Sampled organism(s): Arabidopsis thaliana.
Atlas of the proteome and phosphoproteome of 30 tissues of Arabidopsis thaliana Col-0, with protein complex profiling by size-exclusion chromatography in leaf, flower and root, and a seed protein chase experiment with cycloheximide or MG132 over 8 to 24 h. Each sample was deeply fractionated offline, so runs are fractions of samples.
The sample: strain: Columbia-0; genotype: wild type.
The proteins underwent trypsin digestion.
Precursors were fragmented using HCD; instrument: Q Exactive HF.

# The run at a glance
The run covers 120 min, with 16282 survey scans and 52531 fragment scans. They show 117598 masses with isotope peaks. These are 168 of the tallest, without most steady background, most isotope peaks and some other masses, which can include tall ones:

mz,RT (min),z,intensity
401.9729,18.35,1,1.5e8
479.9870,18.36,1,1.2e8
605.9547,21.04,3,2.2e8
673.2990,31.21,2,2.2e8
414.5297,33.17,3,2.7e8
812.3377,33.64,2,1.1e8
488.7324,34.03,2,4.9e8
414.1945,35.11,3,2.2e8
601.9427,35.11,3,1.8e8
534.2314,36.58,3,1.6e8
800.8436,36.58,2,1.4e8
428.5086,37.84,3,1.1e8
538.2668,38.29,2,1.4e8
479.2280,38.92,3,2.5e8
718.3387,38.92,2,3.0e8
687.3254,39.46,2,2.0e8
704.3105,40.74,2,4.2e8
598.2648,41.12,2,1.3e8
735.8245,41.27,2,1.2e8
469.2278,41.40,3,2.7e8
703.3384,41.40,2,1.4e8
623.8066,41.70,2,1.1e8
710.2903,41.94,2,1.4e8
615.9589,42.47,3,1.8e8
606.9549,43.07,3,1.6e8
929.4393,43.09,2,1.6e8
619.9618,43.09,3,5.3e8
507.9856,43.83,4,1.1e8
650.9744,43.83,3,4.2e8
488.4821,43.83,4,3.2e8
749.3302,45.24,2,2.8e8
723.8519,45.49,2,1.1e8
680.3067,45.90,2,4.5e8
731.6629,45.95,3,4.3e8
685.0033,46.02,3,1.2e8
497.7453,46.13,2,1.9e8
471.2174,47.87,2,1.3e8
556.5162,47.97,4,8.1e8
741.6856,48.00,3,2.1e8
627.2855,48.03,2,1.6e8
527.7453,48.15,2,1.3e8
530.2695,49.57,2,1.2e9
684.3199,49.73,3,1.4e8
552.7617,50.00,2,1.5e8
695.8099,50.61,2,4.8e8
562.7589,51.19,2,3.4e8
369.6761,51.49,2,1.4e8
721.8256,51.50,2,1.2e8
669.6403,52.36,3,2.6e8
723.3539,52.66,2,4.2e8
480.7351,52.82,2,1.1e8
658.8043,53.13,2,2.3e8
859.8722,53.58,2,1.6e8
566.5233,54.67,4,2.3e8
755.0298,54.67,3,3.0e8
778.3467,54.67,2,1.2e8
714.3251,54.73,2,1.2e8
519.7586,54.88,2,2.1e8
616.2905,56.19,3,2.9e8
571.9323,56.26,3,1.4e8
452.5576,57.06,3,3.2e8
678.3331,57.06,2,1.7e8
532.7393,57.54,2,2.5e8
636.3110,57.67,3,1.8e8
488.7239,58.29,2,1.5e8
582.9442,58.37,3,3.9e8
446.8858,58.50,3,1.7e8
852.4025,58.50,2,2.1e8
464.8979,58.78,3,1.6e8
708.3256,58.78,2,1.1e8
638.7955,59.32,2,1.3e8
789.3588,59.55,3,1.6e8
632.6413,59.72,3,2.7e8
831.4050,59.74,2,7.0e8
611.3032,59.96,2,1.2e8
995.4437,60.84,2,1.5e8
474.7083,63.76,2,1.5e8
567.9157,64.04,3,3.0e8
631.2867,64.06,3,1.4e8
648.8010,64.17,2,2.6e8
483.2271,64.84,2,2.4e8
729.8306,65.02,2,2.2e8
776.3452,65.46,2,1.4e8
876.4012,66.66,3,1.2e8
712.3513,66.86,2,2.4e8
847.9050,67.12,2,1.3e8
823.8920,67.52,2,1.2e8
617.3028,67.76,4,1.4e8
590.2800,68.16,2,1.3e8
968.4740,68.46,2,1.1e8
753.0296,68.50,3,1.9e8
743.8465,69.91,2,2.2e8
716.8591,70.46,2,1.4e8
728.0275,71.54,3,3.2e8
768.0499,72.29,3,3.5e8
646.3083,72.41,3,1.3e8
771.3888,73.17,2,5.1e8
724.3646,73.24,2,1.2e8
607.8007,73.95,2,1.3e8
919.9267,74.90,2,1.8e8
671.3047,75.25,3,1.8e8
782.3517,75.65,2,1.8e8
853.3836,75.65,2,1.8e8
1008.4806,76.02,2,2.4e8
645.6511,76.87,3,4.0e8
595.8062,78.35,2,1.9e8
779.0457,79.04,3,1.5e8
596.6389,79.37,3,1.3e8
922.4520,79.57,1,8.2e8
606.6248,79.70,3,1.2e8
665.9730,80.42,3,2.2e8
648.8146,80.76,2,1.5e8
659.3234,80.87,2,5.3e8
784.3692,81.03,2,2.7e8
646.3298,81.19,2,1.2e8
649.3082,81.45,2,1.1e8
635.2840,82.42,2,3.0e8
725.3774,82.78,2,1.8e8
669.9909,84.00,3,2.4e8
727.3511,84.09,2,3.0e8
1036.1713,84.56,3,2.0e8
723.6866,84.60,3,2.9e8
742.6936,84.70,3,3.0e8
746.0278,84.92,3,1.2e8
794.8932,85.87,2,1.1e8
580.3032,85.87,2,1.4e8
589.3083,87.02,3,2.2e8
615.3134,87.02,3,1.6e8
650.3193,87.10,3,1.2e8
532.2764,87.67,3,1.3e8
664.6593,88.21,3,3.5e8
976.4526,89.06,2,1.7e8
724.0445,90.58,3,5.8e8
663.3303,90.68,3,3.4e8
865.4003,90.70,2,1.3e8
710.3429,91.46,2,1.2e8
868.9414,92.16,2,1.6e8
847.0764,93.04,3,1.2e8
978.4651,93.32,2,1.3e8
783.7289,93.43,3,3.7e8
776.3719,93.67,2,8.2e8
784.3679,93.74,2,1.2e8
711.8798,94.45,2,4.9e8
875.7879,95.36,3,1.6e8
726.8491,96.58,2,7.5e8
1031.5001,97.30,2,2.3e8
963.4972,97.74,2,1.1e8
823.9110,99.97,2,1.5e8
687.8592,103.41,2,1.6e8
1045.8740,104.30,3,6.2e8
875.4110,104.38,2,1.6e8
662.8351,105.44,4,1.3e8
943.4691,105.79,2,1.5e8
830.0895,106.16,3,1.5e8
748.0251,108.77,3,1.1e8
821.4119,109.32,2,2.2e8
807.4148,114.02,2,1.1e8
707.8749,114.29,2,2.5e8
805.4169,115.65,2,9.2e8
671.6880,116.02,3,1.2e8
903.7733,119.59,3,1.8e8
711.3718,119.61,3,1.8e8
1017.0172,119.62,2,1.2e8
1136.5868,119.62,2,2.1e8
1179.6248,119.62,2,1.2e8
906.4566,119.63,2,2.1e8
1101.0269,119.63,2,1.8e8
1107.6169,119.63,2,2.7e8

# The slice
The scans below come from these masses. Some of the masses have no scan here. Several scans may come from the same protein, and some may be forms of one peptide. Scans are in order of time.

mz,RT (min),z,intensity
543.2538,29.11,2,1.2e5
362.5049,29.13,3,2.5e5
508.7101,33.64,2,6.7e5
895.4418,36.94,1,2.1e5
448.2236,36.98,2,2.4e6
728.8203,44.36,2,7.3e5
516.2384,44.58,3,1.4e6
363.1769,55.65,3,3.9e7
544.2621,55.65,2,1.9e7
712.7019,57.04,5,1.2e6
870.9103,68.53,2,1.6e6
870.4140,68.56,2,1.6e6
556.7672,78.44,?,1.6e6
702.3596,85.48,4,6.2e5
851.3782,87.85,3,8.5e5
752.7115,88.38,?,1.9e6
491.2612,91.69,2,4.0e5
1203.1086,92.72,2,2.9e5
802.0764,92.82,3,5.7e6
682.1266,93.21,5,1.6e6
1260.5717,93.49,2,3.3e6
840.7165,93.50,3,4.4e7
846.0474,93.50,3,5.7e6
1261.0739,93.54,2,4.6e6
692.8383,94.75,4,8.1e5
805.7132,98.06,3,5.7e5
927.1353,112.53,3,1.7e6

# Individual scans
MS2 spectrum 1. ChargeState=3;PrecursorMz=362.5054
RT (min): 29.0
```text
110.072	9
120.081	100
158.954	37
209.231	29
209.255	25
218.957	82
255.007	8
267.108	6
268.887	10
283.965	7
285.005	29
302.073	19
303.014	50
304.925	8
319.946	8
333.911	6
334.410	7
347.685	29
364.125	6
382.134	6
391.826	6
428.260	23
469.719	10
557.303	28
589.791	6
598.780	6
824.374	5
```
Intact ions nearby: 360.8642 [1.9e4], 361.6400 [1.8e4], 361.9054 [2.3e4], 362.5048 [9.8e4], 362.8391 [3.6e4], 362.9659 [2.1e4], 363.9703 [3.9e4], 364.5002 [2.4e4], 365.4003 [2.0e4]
Rank 1: FDEHEGPVR
Chance of being right: 0.99
Not ruled out: none in contention
Protein: Coatomer subunit alpha-1 (At1g62020, Q94A40) (or a close relative)
Peak identities: 120.08 (immonium F), 347.69 (y6++), 557.30 (y5), 428.26 (y4), 469.72 (y8++), 110.07 (immonium H), 364.13 (internal DEH-H2O), 382.13 (internal DEH)

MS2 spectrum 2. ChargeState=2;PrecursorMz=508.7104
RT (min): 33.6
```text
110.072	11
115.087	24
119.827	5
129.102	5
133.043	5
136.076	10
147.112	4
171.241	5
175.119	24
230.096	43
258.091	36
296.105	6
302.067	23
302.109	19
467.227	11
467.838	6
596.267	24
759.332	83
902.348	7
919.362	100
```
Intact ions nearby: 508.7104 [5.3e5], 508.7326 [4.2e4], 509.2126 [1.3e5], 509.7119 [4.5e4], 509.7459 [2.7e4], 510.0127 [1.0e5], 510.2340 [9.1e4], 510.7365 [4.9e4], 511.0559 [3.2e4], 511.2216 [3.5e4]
Rank 1: PC(+57.02)YEYER
Chance of being right: 0.99
Not ruled out: none in contention
Protein: Cellulose synthase A catalytic subunit 1 [UDP-forming] (CESA1, O48946) (or a close relative)
Peak identities: 919.36 (y6), 759.33 (y5), 230.10 (a2), 258.09 (b2), 175.12 (y1), 596.27 (y4), 467.23 (y3), 136.08 (immonium Y), 133.04 (immonium C(cam))

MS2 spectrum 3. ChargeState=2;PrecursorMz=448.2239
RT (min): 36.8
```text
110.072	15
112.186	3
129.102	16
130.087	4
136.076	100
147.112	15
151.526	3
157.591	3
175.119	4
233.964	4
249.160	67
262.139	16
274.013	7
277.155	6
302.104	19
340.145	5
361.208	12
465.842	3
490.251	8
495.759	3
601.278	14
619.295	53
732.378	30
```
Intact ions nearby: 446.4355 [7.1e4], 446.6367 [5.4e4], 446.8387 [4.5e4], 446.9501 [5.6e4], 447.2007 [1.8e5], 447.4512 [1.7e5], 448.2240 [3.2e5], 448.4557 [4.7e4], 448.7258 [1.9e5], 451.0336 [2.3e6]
Rank 1: YLEEVDK
Chance of being right: 0.99
Not ruled out: none in contention
Protein: Protein WVD2-like 7 (WDL7, Q67Y69)
Peak identities: 136.08 (immonium Y), 249.16 (a2), 619.30 (y5), 732.38 (y6), 262.14 (y2), 129.10 (y1-H2O), 147.11 (y1), 601.28 (y5-H2O), 361.21 (y3), 490.25 (y4), 277.16 (b2), 130.09 (y1-NH3)

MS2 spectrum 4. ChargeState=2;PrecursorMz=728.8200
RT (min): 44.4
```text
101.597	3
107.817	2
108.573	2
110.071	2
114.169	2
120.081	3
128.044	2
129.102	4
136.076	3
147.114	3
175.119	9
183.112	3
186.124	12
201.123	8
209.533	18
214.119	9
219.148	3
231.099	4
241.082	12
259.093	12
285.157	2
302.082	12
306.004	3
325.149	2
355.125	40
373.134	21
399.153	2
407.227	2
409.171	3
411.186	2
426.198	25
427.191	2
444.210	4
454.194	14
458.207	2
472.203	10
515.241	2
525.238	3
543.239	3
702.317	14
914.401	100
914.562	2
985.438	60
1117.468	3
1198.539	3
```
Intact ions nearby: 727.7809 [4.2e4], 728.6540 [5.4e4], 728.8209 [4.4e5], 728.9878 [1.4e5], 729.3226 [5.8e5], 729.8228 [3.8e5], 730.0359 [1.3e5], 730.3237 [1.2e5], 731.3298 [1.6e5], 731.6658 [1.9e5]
Rank 1: EENVAPDNYSYR
Chance of being right: 0.99
Not ruled out: none in contention
Protein: DNA-directed RNA polymerase subunit beta (AT9943_LOCUS16275, A0A7G2F1C7)
Peak identities: 914.40 (y7), 985.44 (y8), 355.13 (b3-H2O), 373.13 (b3), 702.32 (y5), 454.19 (b4-H2O), 186.12 (internal NV-CO), 259.09 (b2), 241.08 (b2-H2O), 472.20 (b4), 214.12 (internal NV), 175.12 (y1), 444.21 (a4), 231.10 (a2), 543.24 (b5), 136.08 (immonium Y), 525.24 (b5-H2O), 1198.54 (y10), 409.17 (y6++), 285.16 (internal NVA)

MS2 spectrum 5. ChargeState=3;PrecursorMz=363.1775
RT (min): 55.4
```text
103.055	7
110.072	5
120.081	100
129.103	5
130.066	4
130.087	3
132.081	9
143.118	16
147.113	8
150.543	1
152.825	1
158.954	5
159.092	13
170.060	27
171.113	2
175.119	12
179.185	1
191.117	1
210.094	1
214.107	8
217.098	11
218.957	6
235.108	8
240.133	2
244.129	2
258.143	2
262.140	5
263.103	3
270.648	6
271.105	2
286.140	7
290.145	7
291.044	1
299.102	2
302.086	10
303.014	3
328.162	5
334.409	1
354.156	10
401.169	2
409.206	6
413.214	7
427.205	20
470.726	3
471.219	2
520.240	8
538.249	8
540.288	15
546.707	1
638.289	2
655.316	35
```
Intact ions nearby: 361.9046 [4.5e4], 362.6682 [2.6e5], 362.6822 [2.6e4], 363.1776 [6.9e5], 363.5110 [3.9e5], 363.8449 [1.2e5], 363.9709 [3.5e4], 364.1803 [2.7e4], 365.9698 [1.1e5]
Rank 1: FDGIDLHDR
Chance of being right: 0.99
Not ruled out: none in contention
Protein: Cellulose synthase A catalytic subunit 1 [UDP-forming] (CESA1, O48946) (or a close relative)
Peak identities: 120.08 (immonium F), 655.32 (y5), 427.21 (y3), 143.12 (internal GI-CO), 540.29 (y4), 175.12 (y1), 214.11 (y3++), 235.11 (a2), 290.15 (y2), 286.14 (internal DGI), 413.21 (y7++), 270.65 (y4++), 328.16 (y5++), 110.07 (immonium H), 263.10 (b2), 470.73 (y8++), 401.17 (internal DGID), 171.11 (internal GI), 638.29 (y5-NH3)

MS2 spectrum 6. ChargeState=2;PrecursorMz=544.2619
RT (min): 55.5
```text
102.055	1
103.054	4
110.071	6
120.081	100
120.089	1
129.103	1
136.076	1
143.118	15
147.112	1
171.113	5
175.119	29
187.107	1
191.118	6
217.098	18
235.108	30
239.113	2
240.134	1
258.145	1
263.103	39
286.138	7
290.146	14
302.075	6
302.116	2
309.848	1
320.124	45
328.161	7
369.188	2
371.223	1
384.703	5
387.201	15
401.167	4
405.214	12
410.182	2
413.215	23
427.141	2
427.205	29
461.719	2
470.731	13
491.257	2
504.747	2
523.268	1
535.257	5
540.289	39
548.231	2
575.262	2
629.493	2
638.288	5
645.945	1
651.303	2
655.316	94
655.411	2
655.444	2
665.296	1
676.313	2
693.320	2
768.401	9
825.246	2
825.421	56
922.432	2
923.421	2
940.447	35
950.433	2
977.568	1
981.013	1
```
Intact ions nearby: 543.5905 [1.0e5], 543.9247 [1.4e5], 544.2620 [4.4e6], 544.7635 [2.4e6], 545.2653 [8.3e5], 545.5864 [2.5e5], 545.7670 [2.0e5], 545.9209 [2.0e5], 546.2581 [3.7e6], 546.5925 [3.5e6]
The same neutral mass as scan 5, at another charge and at about the same time. The peaks in common include scan 5's y1, y2, y3, y4, y5, y5++, y7++ and y8++.
Rank 1: FDGIDLHDR
Chance of being right: 0.99
Not ruled out: none in contention
Protein: Cellulose synthase A catalytic subunit 1 [UDP-forming] (CESA1, O48946) (or a close relative)
Peak identities: 120.08 (immonium F), 655.32 (y5), 825.42 (y7), 320.12 (b3), 540.29 (y4), 263.10 (b2), 940.45 (y8), 235.11 (a2), 427.21 (y3), 175.12 (y1), 413.22 (y7++), 143.12 (internal GI-CO), 290.15 (y2), 470.73 (y8++), 768.40 (y6), 286.14 (internal DGI), 328.16 (y5++), 110.07 (immonium H), 535.26 (precursor-H2O++), 638.29 (y5-NH3), 384.70 (y6++), 171.11 (internal GI), 401.17 (internal DGID), 548.23 (b5), 922.43 (y8-H2O), 410.18 (y3-NH3), 302.12 (b3-H2O), 923.42 (y8-NH3), 461.72 (y8-H2O++)

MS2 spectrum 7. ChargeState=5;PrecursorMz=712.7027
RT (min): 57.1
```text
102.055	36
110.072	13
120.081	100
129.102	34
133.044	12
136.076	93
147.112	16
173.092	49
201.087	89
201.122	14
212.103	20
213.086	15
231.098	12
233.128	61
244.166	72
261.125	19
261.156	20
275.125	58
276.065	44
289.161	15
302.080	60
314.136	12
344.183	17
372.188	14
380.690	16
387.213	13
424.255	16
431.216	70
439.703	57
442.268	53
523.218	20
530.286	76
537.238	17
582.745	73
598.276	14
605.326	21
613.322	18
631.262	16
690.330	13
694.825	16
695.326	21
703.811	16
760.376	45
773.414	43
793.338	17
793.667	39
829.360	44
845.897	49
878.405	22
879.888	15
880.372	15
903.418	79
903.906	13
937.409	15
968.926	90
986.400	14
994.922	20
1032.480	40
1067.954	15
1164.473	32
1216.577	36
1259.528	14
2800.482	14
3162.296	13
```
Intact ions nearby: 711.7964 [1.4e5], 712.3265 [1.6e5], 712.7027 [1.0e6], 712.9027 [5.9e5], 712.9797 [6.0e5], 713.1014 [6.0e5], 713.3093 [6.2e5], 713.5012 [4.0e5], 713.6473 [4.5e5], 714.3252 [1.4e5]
Rank 1: HHGVVTEEC(+57.02)DPYFDNTGC(+57.02)SHPGC(+57.02)EPAYPTPK with an M+1 precursor
Chance of being right: 0.95
Not ruled out: none in contention
Protein: Cathepsin B-like protease 2 (CATHB2, Q93VC9)
Peak identities: 120.08 (immonium F), 136.08 (immonium Y), 530.29 (b5), 582.75 (b10++), 244.17 (y2), 431.22 (b4), 233.13 (internal PY-CO), 275.13 (b2), 442.27 (y4), 760.38 (b7), 276.07 (internal C(+57.02)D), 829.36 (y15++), 773.41 (y7), 102.06 (immonium E), 1216.58 (y11), 129.10 (y1-H2O), 1164.47 (b10), 605.33 (y5), 523.22 (internal DPYF), 261.13 (internal PY), 613.32 (b6-H2O), 147.11 (y1), 631.26 (b11++), 424.26 (y4-H2O), 380.69 (b7++), 213.09 (internal DP), 879.89 (y16++), 1067.95 (y19++), 201.12 (internal VT), 387.21 (y7++), 110.07 (immonium H), 133.04 (immonium C(cam)), 231.10 (internal TE), 314.14 (b3-H2O)

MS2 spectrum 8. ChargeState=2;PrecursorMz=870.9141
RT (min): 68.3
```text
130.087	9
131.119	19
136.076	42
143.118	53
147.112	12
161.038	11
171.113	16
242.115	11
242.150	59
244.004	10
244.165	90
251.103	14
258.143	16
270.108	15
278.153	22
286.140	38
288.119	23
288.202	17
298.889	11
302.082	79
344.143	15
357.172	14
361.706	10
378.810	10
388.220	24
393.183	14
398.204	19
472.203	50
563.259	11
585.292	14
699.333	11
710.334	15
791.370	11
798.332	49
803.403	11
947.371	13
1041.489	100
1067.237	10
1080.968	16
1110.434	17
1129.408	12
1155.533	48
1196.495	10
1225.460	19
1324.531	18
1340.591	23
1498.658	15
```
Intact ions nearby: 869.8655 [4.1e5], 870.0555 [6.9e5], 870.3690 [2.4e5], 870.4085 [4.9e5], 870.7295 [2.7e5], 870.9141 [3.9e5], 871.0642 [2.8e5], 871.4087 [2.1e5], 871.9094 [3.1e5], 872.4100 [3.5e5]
Rank 1: LQDDLNPYASYTDPK with an M+1 precursor
Chance of being right: 0.99
Not ruled out: none in contention
Protein: KIB1-4 beta-propeller domain-containing protein (At5g54560, A0A178UQI3)
Peak identities: 1041.49 (y9), 244.17 (y2), 242.15 (b2), 472.20 (b4), 1155.53 (y10), 136.08 (immonium Y), 344.14 (internal DDL), 710.33 (y6), 1498.66 (y13), 585.29 (b5), 357.17 (b3), 251.10 (internal SY), 147.11 (y1), 699.33 (b6), 130.09 (y1-NH3)

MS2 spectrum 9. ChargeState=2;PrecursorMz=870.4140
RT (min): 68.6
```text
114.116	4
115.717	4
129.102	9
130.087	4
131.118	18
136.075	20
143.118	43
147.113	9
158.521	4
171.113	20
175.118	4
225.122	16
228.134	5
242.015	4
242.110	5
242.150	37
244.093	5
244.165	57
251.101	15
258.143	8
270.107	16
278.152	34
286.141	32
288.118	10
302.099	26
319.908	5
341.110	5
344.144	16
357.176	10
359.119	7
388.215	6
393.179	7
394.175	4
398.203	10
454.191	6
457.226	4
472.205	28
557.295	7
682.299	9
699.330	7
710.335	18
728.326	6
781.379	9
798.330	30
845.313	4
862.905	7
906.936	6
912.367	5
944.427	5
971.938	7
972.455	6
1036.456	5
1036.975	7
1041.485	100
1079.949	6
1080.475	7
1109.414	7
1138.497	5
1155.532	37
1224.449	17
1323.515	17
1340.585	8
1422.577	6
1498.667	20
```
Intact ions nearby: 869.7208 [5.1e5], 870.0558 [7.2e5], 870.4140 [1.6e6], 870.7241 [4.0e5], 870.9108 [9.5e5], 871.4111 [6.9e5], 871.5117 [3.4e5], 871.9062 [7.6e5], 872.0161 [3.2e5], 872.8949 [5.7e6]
Rank 1: LQDDLNPYASYTDPK
Chance of being right: 0.99
Not ruled out: none in contention
Protein: KIB1-4 beta-propeller domain-containing protein (At5g54560, A0A178UQI3)
Peak identities: 1041.49 (y9), 244.17 (y2), 242.15 (b2), 1155.53 (y10), 472.21 (b4), 1498.67 (y13), 136.08 (immonium Y), 710.34 (y6), 225.12 (b2-NH3), 344.14 (internal DDL), 251.10 (internal SY), 357.18 (b3), 129.10 (y1-H2O), 682.30 (b6-NH3), 781.38 (y7), 147.11 (y1), 699.33 (b6), 359.12 (internal QDD), 454.19 (b4-H2O), 944.43 (y8), 244.09 (internal QD), 1138.50 (y10-NH3), 228.13 (internal LN), 130.09 (y1-NH3)
Probably co-isolated: GTTGVVDYTC(+57.02)YEDMK (2+, m/z 869.87): 278.15 (y2), 393.18 (y3), 845.31 (y6), 1224.45 (y9), 1323.52 (y10)

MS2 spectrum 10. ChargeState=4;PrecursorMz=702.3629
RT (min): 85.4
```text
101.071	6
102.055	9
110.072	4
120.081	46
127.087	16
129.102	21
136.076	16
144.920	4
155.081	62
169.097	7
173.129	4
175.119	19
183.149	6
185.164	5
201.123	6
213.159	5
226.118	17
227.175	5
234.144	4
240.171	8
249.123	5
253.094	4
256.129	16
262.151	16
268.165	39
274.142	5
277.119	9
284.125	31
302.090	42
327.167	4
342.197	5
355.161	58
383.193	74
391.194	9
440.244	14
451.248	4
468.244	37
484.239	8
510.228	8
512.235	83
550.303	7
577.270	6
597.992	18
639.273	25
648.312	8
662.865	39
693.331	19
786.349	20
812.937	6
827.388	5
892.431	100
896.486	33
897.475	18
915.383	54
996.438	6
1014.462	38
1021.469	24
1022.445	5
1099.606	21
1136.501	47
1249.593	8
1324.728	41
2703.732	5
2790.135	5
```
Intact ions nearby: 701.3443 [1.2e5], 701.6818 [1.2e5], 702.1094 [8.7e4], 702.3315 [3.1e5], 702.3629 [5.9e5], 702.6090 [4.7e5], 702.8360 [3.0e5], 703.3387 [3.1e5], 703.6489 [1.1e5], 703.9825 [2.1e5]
Rank 1: HDGTVEFEVPADAIPQPIVVDRGESK with an M+1 precursor
Chance of being right: 0.90
Not ruled out: none in contention
Protein: Sterol 3-beta-glucosyltransferase UGT80A2 (UGT80A2, Q9M8Z7)
Peak identities: 383.19 (internal VPAD), 355.16 (internal PADA), 915.38 (b8), 120.08 (immonium F), 1324.73 (y12), 268.17 (internal VPA), 662.87 (y12++), 1014.46 (b9), 468.24 (internal PADAI), 896.49 (y17++), 284.13 (internal PAD), 639.27 (b6), 129.10 (y1-H2O), 1099.61 (y10), 786.35 (b7), 597.99 (y17+++), 102.06 (immonium E), 510.23 (b5), 550.30 (y10++), 996.44 (b9-H2O), 101.07 (immonium Q), 234.14 (y2), 253.09 (b2), 110.07 (immonium H)

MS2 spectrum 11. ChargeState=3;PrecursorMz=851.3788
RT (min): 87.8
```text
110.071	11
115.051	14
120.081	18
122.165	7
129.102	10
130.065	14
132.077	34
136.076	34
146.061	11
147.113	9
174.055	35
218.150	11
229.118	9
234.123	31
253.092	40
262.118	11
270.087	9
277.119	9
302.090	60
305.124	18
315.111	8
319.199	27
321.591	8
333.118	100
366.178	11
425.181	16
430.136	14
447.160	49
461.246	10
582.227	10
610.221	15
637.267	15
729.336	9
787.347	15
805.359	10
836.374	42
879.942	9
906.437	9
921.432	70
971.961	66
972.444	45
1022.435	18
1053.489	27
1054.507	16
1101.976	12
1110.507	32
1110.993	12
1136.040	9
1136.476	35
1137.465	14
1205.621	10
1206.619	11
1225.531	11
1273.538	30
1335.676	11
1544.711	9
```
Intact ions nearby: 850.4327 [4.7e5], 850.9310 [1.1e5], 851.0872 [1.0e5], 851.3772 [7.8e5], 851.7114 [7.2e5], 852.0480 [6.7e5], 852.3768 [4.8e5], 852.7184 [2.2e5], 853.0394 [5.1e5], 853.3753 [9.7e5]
Rank 1: NW(+31.99)NYTGLVDAIHNGEGNC(+57.02)WTAK
Chance of being right: 0.90
Not ruled out: none in contention
Protein: Pyruvate decarboxylase 1 (PDC1, O82647)
Peak identities: 333.12 (b2), 921.43 (y17++), 971.96 (y18++), 447.16 (b3), 836.37 (y7), 1136.48 (y10), 136.08 (immonium Y), 1110.51 (y20++), 1273.54 (y11), 319.20 (y3), 1053.49 (y19++), 305.12 (a2), 1022.44 (y9), 610.22 (b4), 637.27 (y11++), 430.14 (b3-NH3), 218.15 (y2), 110.07 (immonium H), 582.23 (a4), 129.10 (y1-H2O), 147.11 (y1), 729.34 (y13++), 315.11 (b2-H2O)

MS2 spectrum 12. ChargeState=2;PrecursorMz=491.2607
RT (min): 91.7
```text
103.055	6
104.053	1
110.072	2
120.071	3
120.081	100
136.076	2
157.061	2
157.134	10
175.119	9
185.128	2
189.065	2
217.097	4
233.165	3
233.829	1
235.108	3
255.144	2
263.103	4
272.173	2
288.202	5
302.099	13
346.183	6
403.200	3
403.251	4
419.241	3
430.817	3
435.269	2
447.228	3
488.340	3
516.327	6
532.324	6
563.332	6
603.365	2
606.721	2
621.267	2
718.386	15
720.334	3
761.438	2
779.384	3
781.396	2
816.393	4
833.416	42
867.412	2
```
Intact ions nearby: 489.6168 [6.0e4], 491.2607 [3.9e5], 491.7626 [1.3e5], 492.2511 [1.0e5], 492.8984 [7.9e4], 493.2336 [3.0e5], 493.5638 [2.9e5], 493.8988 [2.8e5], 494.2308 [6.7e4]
Rank 1: TNFSLFPR
Chance of being right: 0.50
Not ruled out: none in contention
Protein: Uncharacterized protein (C24_LOCUS14308, A0A5S9XH32), if the peptide is right
Peak identities: 120.08 (immonium F), 175.12 (y1), 532.32 (y4), 217.10 (internal FS-H2O), 235.11 (internal FS), 419.24 (y3), 272.17 (y2), 255.14 (y2-NH3)

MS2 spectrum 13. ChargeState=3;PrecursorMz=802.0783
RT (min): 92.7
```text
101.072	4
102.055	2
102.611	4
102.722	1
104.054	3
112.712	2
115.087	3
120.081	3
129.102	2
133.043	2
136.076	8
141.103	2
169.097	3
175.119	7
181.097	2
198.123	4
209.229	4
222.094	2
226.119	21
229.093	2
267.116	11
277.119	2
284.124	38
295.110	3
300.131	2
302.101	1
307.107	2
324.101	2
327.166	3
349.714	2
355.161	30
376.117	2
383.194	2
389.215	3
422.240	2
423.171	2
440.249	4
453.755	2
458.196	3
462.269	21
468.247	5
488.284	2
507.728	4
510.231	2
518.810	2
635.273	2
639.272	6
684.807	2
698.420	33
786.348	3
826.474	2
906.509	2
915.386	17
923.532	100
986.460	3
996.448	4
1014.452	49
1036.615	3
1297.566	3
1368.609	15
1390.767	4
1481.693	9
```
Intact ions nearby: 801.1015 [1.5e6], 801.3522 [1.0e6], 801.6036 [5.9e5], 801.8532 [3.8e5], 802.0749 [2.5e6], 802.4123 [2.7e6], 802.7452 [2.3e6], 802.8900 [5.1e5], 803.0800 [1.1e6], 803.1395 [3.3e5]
Rank 1: HDGTVEFEVPADAIPQPIVVDR
Chance of being right: 0.99
Not ruled out: none in contention
Protein: Sterol 3-beta-glucosyltransferase UGT80A2 (UGT80A2, Q9M8Z7)
Peak identities: 923.53 (y8), 1014.45 (b9), 284.12 (internal PAD), 698.42 (y6), 355.16 (internal PADA), 462.27 (y8++), 226.12 (internal PQ), 915.39 (b8), 1368.61 (b13), 1481.69 (b14), 175.12 (y1), 639.27 (b6), 468.25 (internal PADAI), 198.12 (internal PQ-CO), 1390.77 (y13), 507.73 (b9++), 101.07 (immonium Q), 996.45 (b9-H2O), 786.35 (b7), 169.10 (internal PA), 389.22 (y3), 986.46 (a9), 1297.57 (b12), 458.20 (b8++), 1036.62 (y9), 120.08 (immonium F), 684.81 (b13++), 383.19 (internal VPAD), 510.23 (b5), 349.71 (y6++), 488.28 (y4), 102.06 (immonium E), 453.76 (y8-NH3++), 141.10 (internal PA-CO), 826.47 (y7), 906.51 (y8-NH3), 518.81 (y9++), 277.12 (internal EF)

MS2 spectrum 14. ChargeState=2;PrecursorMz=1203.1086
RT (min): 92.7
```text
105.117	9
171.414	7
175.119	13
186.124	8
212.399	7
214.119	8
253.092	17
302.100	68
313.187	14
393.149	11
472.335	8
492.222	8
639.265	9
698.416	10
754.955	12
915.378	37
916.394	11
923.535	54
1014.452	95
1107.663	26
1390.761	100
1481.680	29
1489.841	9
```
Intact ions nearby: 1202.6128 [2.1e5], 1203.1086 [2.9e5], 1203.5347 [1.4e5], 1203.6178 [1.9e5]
Rank 1: HDGTVEFEVPADAIPQPIVVDR with an M+1 precursor
Chance of being right: 0.90
Not ruled out: none in contention
Protein: Sterol 3-beta-glucosyltransferase UGT80A2 (UGT80A2, Q9M8Z7)
Peak identities: 1390.76 (y13), 1014.45 (b9), 923.54 (y8), 915.38 (b8), 1481.68 (b14), 1107.66 (y10), 253.09 (b2), 175.12 (y1), 393.15 (b4-H2O), 698.42 (y6), 639.27 (b6), 1489.84 (y14), 492.22 (b5-H2O)

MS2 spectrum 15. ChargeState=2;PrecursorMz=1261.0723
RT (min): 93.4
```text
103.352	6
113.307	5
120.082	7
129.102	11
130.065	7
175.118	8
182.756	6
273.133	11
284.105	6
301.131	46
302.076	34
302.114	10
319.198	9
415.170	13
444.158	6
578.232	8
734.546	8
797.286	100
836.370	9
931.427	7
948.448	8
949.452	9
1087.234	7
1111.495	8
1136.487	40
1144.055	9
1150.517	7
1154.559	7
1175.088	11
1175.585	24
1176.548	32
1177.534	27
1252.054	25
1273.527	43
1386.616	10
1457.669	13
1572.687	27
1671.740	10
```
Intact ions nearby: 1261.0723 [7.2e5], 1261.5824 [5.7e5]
Rank 1: NWNYTGLVDAIHNGEGNC(+57.02)WTAK with an M+1 precursor
Chance of being right: 0.99
Not ruled out: none in contention
Protein: Pyruvate decarboxylase 1 (PDC1, O82647)
Peak identities: 301.13 (b2), 1273.53 (y11), 1136.49 (y10), 1572.69 (y14), 1252.05 (precursor-NH3++), 415.17 (b3), 1457.67 (y13), 129.10 (y1-H2O), 273.13 (a2), 1386.62 (y12), 1671.74 (y15), 836.37 (y7), 319.20 (y3), 949.45 (b8 isotope), 948.45 (b8), 578.23 (b4), 931.43 (b8-NH3), 284.11 (b2-NH3)

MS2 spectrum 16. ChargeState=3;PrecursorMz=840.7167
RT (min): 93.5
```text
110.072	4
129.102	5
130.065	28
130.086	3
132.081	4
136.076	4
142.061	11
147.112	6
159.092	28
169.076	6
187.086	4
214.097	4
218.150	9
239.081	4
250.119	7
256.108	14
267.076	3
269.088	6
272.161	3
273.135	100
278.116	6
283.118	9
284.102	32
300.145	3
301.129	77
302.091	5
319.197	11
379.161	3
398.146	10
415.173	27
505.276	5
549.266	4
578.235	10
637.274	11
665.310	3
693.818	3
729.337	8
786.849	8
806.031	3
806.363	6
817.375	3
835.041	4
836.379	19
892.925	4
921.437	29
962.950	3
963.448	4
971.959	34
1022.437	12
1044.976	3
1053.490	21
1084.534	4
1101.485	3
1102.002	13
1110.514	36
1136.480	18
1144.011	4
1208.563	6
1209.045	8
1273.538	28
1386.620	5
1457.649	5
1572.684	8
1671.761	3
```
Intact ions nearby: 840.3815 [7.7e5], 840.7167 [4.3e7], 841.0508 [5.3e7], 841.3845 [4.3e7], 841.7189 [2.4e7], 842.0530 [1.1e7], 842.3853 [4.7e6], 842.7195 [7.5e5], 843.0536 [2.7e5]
Relative to scan 11, the neutral mass is about 31.99 Da lighter. Shared peaks include that scan's y10, y11, y11++, y13++, y17++, y18++, y19++ and y20++. Moved by the same mass: that scan's b2 to 301.13, b3 to 415.17, b4 to 578.24.
Rank 1: NWNYTGLVDAIHNGEGNC(+57.02)WTAK
Chance of being right: 0.99
Not ruled out: none in contention
Protein: Pyruvate decarboxylase 1 (PDC1, O82647)
Peak identities: 273.14 (a2), 301.13 (b2), 1110.51 (y20++), 971.96 (y18++), 284.10 (b2-NH3), 921.44 (y17++), 159.09 (immonium W), 1273.54 (y11), 415.17 (b3), 1053.49 (y19++), 836.38 (y7), 1136.48 (y10), 1102.00 (y20-NH3++), 1022.44 (y9), 637.27 (y11++), 319.20 (y3), 578.24 (b4), 398.15 (b3-NH3), 218.15 (y2), 283.12 (b2-H2O), 786.85 (y14++), 729.34 (y13++), 1572.68 (y14), 250.12 (internal NY-CO), 278.12 (internal NY), 147.11 (y1), 1457.65 (y13), 129.10 (y1-H2O), 505.28 (y4), 1386.62 (y12), 892.93 (y16++), 110.07 (immonium H), 835.04 (precursor-NH3+++), 963.45 (y18-NH3++), 136.08 (immonium Y), 1101.49 (b19++), 665.31 (y5), 379.16 (internal NYT), 1671.76 (y15), 130.09 (y1-NH3), 693.82 (y12++), 1044.98 (y19-NH3++), 272.16 (internal TGL), 962.95 (y18-H2O++)

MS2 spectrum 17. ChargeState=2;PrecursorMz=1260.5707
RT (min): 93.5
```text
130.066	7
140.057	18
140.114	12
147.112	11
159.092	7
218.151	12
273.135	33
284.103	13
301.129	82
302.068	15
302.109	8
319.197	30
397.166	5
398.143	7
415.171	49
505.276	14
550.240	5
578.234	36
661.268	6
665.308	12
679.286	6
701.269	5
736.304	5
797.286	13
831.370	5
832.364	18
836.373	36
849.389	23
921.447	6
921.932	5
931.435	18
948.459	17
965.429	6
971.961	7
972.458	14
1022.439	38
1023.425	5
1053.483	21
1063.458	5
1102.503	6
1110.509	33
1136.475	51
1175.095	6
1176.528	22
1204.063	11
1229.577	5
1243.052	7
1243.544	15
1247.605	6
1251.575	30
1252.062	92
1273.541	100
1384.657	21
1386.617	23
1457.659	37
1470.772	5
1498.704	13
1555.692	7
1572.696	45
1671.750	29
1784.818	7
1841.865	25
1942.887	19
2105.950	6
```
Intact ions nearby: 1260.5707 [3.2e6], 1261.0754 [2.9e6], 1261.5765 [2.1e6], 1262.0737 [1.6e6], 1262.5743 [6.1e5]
The same neutral mass as scan 16, at another charge and at about the same time. The peaks in common include that scan's y12, y13, y14, y15, y17++, y18++, y19++ and y20++.
Rank 1: NWNYTGLVDAIHNGEGNC(+57.02)WTAK
Chance of being right: 0.99
Not ruled out: none in contention
Protein: Pyruvate decarboxylase 1 (PDC1, O82647)
Peak identities: 1273.54 (y11), 1252.06 (precursor-NH3++), 301.13 (b2), 1136.48 (y10), 415.17 (b3), 1572.70 (y14), 1022.44 (y9), 1457.66 (y13), 836.37 (y7), 578.23 (b4), 1110.51 (y20++), 273.14 (a2), 319.20 (y3), 1251.58 (precursor-H2O++), 1671.75 (y15), 1841.87 (y17), 1386.62 (y12), 849.39 (b7), 1053.48 (y19++), 1384.66 (b12), 1942.89 (y18), 931.44 (b8-NH3), 832.36 (b7-NH3), 948.46 (b8), 505.28 (y4), 972.46 (y18++ isotope), 1498.70 (b13), 284.10 (b2-NH3), 665.31 (y5), 218.15 (y2), 147.11 (y1), 1784.82 (y16), 159.09 (immonium W), 398.14 (b3-NH3), 971.96 (y18++), 2105.95 (y19), 965.43 (y8), 1247.61 (b11), 679.29 (b5), 921.45 (y17++), 661.27 (b5-H2O), 736.30 (b6), 550.24 (a4), 1229.58 (b11-H2O), 831.37 (b7-H2O), 397.17 (b3-H2O)

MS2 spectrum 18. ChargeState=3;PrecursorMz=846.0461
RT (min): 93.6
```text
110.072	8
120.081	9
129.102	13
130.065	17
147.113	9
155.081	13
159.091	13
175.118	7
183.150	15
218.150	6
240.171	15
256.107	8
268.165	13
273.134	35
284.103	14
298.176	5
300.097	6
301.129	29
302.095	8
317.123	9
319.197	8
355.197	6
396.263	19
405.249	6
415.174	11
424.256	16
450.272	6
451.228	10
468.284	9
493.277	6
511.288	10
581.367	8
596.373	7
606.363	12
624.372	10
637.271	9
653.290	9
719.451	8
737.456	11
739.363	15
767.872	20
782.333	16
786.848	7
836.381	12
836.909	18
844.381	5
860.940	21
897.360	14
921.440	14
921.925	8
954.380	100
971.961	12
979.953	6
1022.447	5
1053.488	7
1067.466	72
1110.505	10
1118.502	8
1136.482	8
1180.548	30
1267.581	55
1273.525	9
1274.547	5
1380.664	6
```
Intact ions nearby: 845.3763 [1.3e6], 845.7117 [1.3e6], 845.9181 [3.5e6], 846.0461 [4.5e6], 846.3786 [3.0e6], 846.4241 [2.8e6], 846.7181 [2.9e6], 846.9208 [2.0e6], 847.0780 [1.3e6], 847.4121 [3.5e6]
Compared with scan 16, this peptide measures about 15.99 Da heavier. The peaks in common include scan 16's y10, y11, y11++, y14++, y17++, y18++, y19++ and y20++. Moved by the same mass: that scan's b2 to 317.12.
Rank 1: NW(+15.99)NYTGLVDAIHNGEGNC(+57.02)WTAK
Chance of being right: 0.55
Not ruled out: none in contention
Protein: Pyruvate decarboxylase 1 (PDC1, O82647), if the peptide is right
Peak identities: 921.44 (y17++), 129.10 (y1-H2O), 159.09 (immonium W), 971.96 (y18++), 836.38 (y7), 1110.51 (y20++), 147.11 (y1), 317.12 (b2), 637.27 (y11++), 1273.53 (y11), 1136.48 (y10), 110.07 (immonium H), 319.20 (y3), 786.85 (y14++), 1053.49 (y19++), 218.15 (y2), 300.10 (b2-NH3), 1022.45 (y9)

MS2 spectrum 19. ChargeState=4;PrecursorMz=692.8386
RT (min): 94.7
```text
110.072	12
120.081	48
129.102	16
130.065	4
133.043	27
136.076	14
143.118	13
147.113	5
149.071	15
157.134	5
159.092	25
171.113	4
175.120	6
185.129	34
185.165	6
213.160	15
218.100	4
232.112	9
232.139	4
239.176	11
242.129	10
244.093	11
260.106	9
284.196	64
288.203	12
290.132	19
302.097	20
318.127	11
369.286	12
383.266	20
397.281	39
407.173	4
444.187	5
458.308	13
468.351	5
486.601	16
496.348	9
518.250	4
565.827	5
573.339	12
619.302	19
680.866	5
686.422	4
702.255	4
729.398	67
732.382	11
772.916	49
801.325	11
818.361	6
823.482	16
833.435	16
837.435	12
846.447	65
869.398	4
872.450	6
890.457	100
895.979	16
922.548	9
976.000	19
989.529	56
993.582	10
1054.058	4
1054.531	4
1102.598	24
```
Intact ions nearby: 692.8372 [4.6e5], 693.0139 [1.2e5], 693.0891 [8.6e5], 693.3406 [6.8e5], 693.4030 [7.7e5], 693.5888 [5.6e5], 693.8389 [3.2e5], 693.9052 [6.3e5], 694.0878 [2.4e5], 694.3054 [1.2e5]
Rank 1: WMNETGVC(+57.02)VFSPTEHAVHLDLIGR
Chance of being right: 0.99
Not ruled out: none in contention
Protein: DNA-directed RNA polymerase subunit beta (AT9943_LOCUS16275, A0A7G2F1C7)
Peak identities: 729.40 (y13++), 846.45 (y15++), 284.20 (internal LIG), 772.92 (y14++), 120.08 (immonium F), 133.04 (immonium C(cam)), 159.09 (immonium W), 976.00 (y17++), 290.13 (a2), 823.48 (y7), 895.98 (y16++), 486.60 (y13+++), 143.12 (internal AV-CO), 458.31 (y4), 110.07 (immonium H), 837.44 (y15-H2O++), 573.34 (y5), 244.09 (internal NE), 801.33 (b7-NH3), 318.13 (b2), 993.58 (y9), 922.55 (y8), 232.11 (internal VC(+57.02)-CO), 260.11 (internal VC(+57.02)), 818.36 (b7), 175.12 (y1), 680.87 (y12++), 565.83 (y10++), 171.11 (internal AV), 702.26 (b6-NH3), 686.42 (y6), 1054.06 (y19++), 232.14 (y2), 407.17 (internal C(+57.02)VF)

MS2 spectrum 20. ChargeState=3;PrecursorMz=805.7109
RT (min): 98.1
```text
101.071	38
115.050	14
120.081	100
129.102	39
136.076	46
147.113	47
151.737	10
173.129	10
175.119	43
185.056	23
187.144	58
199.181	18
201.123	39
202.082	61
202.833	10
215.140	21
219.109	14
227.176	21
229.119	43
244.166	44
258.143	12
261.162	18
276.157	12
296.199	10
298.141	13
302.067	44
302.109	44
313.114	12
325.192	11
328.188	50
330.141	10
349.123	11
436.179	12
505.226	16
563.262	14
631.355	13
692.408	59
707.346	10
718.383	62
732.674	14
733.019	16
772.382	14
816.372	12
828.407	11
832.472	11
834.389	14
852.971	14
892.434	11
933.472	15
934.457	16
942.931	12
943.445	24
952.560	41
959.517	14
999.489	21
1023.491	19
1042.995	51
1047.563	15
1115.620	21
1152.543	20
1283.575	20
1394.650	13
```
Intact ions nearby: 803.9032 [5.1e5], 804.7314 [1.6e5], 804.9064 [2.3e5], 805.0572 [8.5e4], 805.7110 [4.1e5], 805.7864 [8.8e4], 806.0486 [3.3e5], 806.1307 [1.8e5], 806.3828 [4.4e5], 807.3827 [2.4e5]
Rank 1: SNQSLNDDHC(+57.02)QYFLYQILR with an M+1 precursor
Chance of being right: 0.95
Not ruled out: SNQSLSEEHC(+57.02)QYFLYQLLR (0.05)
Protein: Mitogen-activated protein kinase 5 (MPK5, Q39025)
Peak identities under the best match: 120.08 (immonium F), 202.08 (b2), 692.41 (y5), 1043.00 (y16++), 136.08 (immonium Y), 175.12 (y1), 952.56 (y7), 101.07 (immonium Q), 185.06 (b2-NH3), 1115.62 (y8), 999.49 (y15++), 942.93 (y14++), 313.11 (b3-NH3), 828.41 (y12++), 330.14 (b3)

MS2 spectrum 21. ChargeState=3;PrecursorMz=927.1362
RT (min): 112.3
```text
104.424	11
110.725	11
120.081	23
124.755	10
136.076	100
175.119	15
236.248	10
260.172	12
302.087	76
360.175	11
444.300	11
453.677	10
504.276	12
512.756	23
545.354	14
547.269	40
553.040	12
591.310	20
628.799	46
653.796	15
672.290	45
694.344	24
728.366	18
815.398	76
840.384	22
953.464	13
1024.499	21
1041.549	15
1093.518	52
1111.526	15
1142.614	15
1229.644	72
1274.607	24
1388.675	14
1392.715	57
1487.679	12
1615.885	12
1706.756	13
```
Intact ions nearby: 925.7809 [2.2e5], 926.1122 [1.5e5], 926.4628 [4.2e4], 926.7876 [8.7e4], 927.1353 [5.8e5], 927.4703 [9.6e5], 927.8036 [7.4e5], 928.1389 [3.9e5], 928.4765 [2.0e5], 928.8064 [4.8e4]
Rank 1: RDAEAEPALASYLYSTILSHSSLER
Chance of being right: 0.99
Not ruled out: none in contention
Protein: Serine acetyltransferase 5 (SAT5, Q42538)
Peak identities: 136.08 (immonium Y), 815.40 (y7), 1229.64 (y11), 1392.72 (y12), 1093.52 (b11-H2O), 628.80 (b12-H2O++), 672.29 (b6), 547.27 (b11-H2O++), 694.34 (b13++), 1274.61 (b12), 512.76 (b10++), 840.38 (b8), 1024.50 (b10), 591.31 (y5), 728.37 (y6), 1142.61 (y10), 1111.53 (b11), 1041.55 (y9), 175.12 (y1), 953.46 (b9), 504.28 (y4)

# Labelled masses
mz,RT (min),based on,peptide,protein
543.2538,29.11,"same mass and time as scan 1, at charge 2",FDEHEGPVR,At1g62020 (or a close relative)
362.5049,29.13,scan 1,FDEHEGPVR,At1g62020 (or a close relative)
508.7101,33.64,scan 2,PC(+57.02)YEYER,CESA1 (or a close relative)
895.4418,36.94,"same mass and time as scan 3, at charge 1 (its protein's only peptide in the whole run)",YLEEVDK,WDL7 (rests on one peptide)
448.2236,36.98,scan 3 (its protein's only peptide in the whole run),YLEEVDK,WDL7 (rests on one peptide)
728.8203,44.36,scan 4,EENVAPDNYSYR,DNA-directed RNA polymerase subunit beta (A0A7G2F1C7)
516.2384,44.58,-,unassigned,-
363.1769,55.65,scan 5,FDGIDLHDR,CESA1 (or a close relative)
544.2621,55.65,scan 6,FDGIDLHDR,CESA1 (or a close relative)
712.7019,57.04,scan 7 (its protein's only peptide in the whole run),HHGVVTEEC(+57.02)DPYFDNTGC(+57.02)SHPGC(+57.02)EPAYPTPK with an M+1 precursor,CATHB2 (rests on one peptide)
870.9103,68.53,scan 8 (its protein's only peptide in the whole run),LQDDLNPYASYTDPK with an M+1 precursor,KIB1-4 beta-propeller domain-containing protein (A0A178UQI3) (rests on one peptide)
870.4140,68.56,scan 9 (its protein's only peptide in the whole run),LQDDLNPYASYTDPK,KIB1-4 beta-propeller domain-containing protein (A0A178UQI3) (rests on one peptide)
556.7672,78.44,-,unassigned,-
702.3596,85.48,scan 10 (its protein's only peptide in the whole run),HDGTVEFEVPADAIPQPIVVDRGESK with an M+1 precursor,UGT80A2 (rests on one peptide)
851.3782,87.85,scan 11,NW(+31.99)NYTGLVDAIHNGEGNC(+57.02)WTAK,PDC1
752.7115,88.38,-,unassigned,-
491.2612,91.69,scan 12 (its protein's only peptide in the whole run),TNFSLFPR (uncertain),"Uncharacterized protein (A0A5S9XH32), if the peptide is right (rests on one peptide)"
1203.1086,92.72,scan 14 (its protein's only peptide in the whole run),HDGTVEFEVPADAIPQPIVVDR with an M+1 precursor,UGT80A2 (rests on one peptide)
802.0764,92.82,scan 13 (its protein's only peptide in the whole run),HDGTVEFEVPADAIPQPIVVDR,UGT80A2 (rests on one peptide)
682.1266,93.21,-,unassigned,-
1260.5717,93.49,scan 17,NWNYTGLVDAIHNGEGNC(+57.02)WTAK,PDC1
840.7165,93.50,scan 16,NWNYTGLVDAIHNGEGNC(+57.02)WTAK,PDC1
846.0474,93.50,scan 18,NW(+15.99)NYTGLVDAIHNGEGNC(+57.02)WTAK (uncertain),"PDC1, if the peptide is right"
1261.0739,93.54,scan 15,NWNYTGLVDAIHNGEGNC(+57.02)WTAK with an M+1 precursor,PDC1
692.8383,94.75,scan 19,WMNETGVC(+57.02)VFSPTEHAVHLDLIGR,DNA-directed RNA polymerase subunit beta (A0A7G2F1C7)
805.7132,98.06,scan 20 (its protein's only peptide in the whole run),SNQSLNDDHC(+57.02)QYFLYQILR with an M+1 precursor,MPK5 (rests on one peptide)
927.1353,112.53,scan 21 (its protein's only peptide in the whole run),RDAEAEPALASYLYSTILSHSSLER,SAT5 (rests on one peptide)

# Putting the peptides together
- Scans 2, 5 and 6: 2 peptides of Cellulose synthase A catalytic subunit 1 [UDP-forming] (CESA1, O48946). These scans cover residues 68-74 and 597-605 of its 1081 residues. Each could also come from a close relative.
- Scans 4 and 19: 2 peptides of DNA-directed RNA polymerase subunit beta (AT9943_LOCUS16275, A0A7G2F1C7). These scans cover residues 1238-1261 and 1345-1356 of its 1648 residues.
- Scans 10, 13 and 14: 2 peptides of Sterol 3-beta-glucosyltransferase UGT80A2 (UGT80A2, Q9M8Z7). These scans cover residues 148-173 of its 637 residues.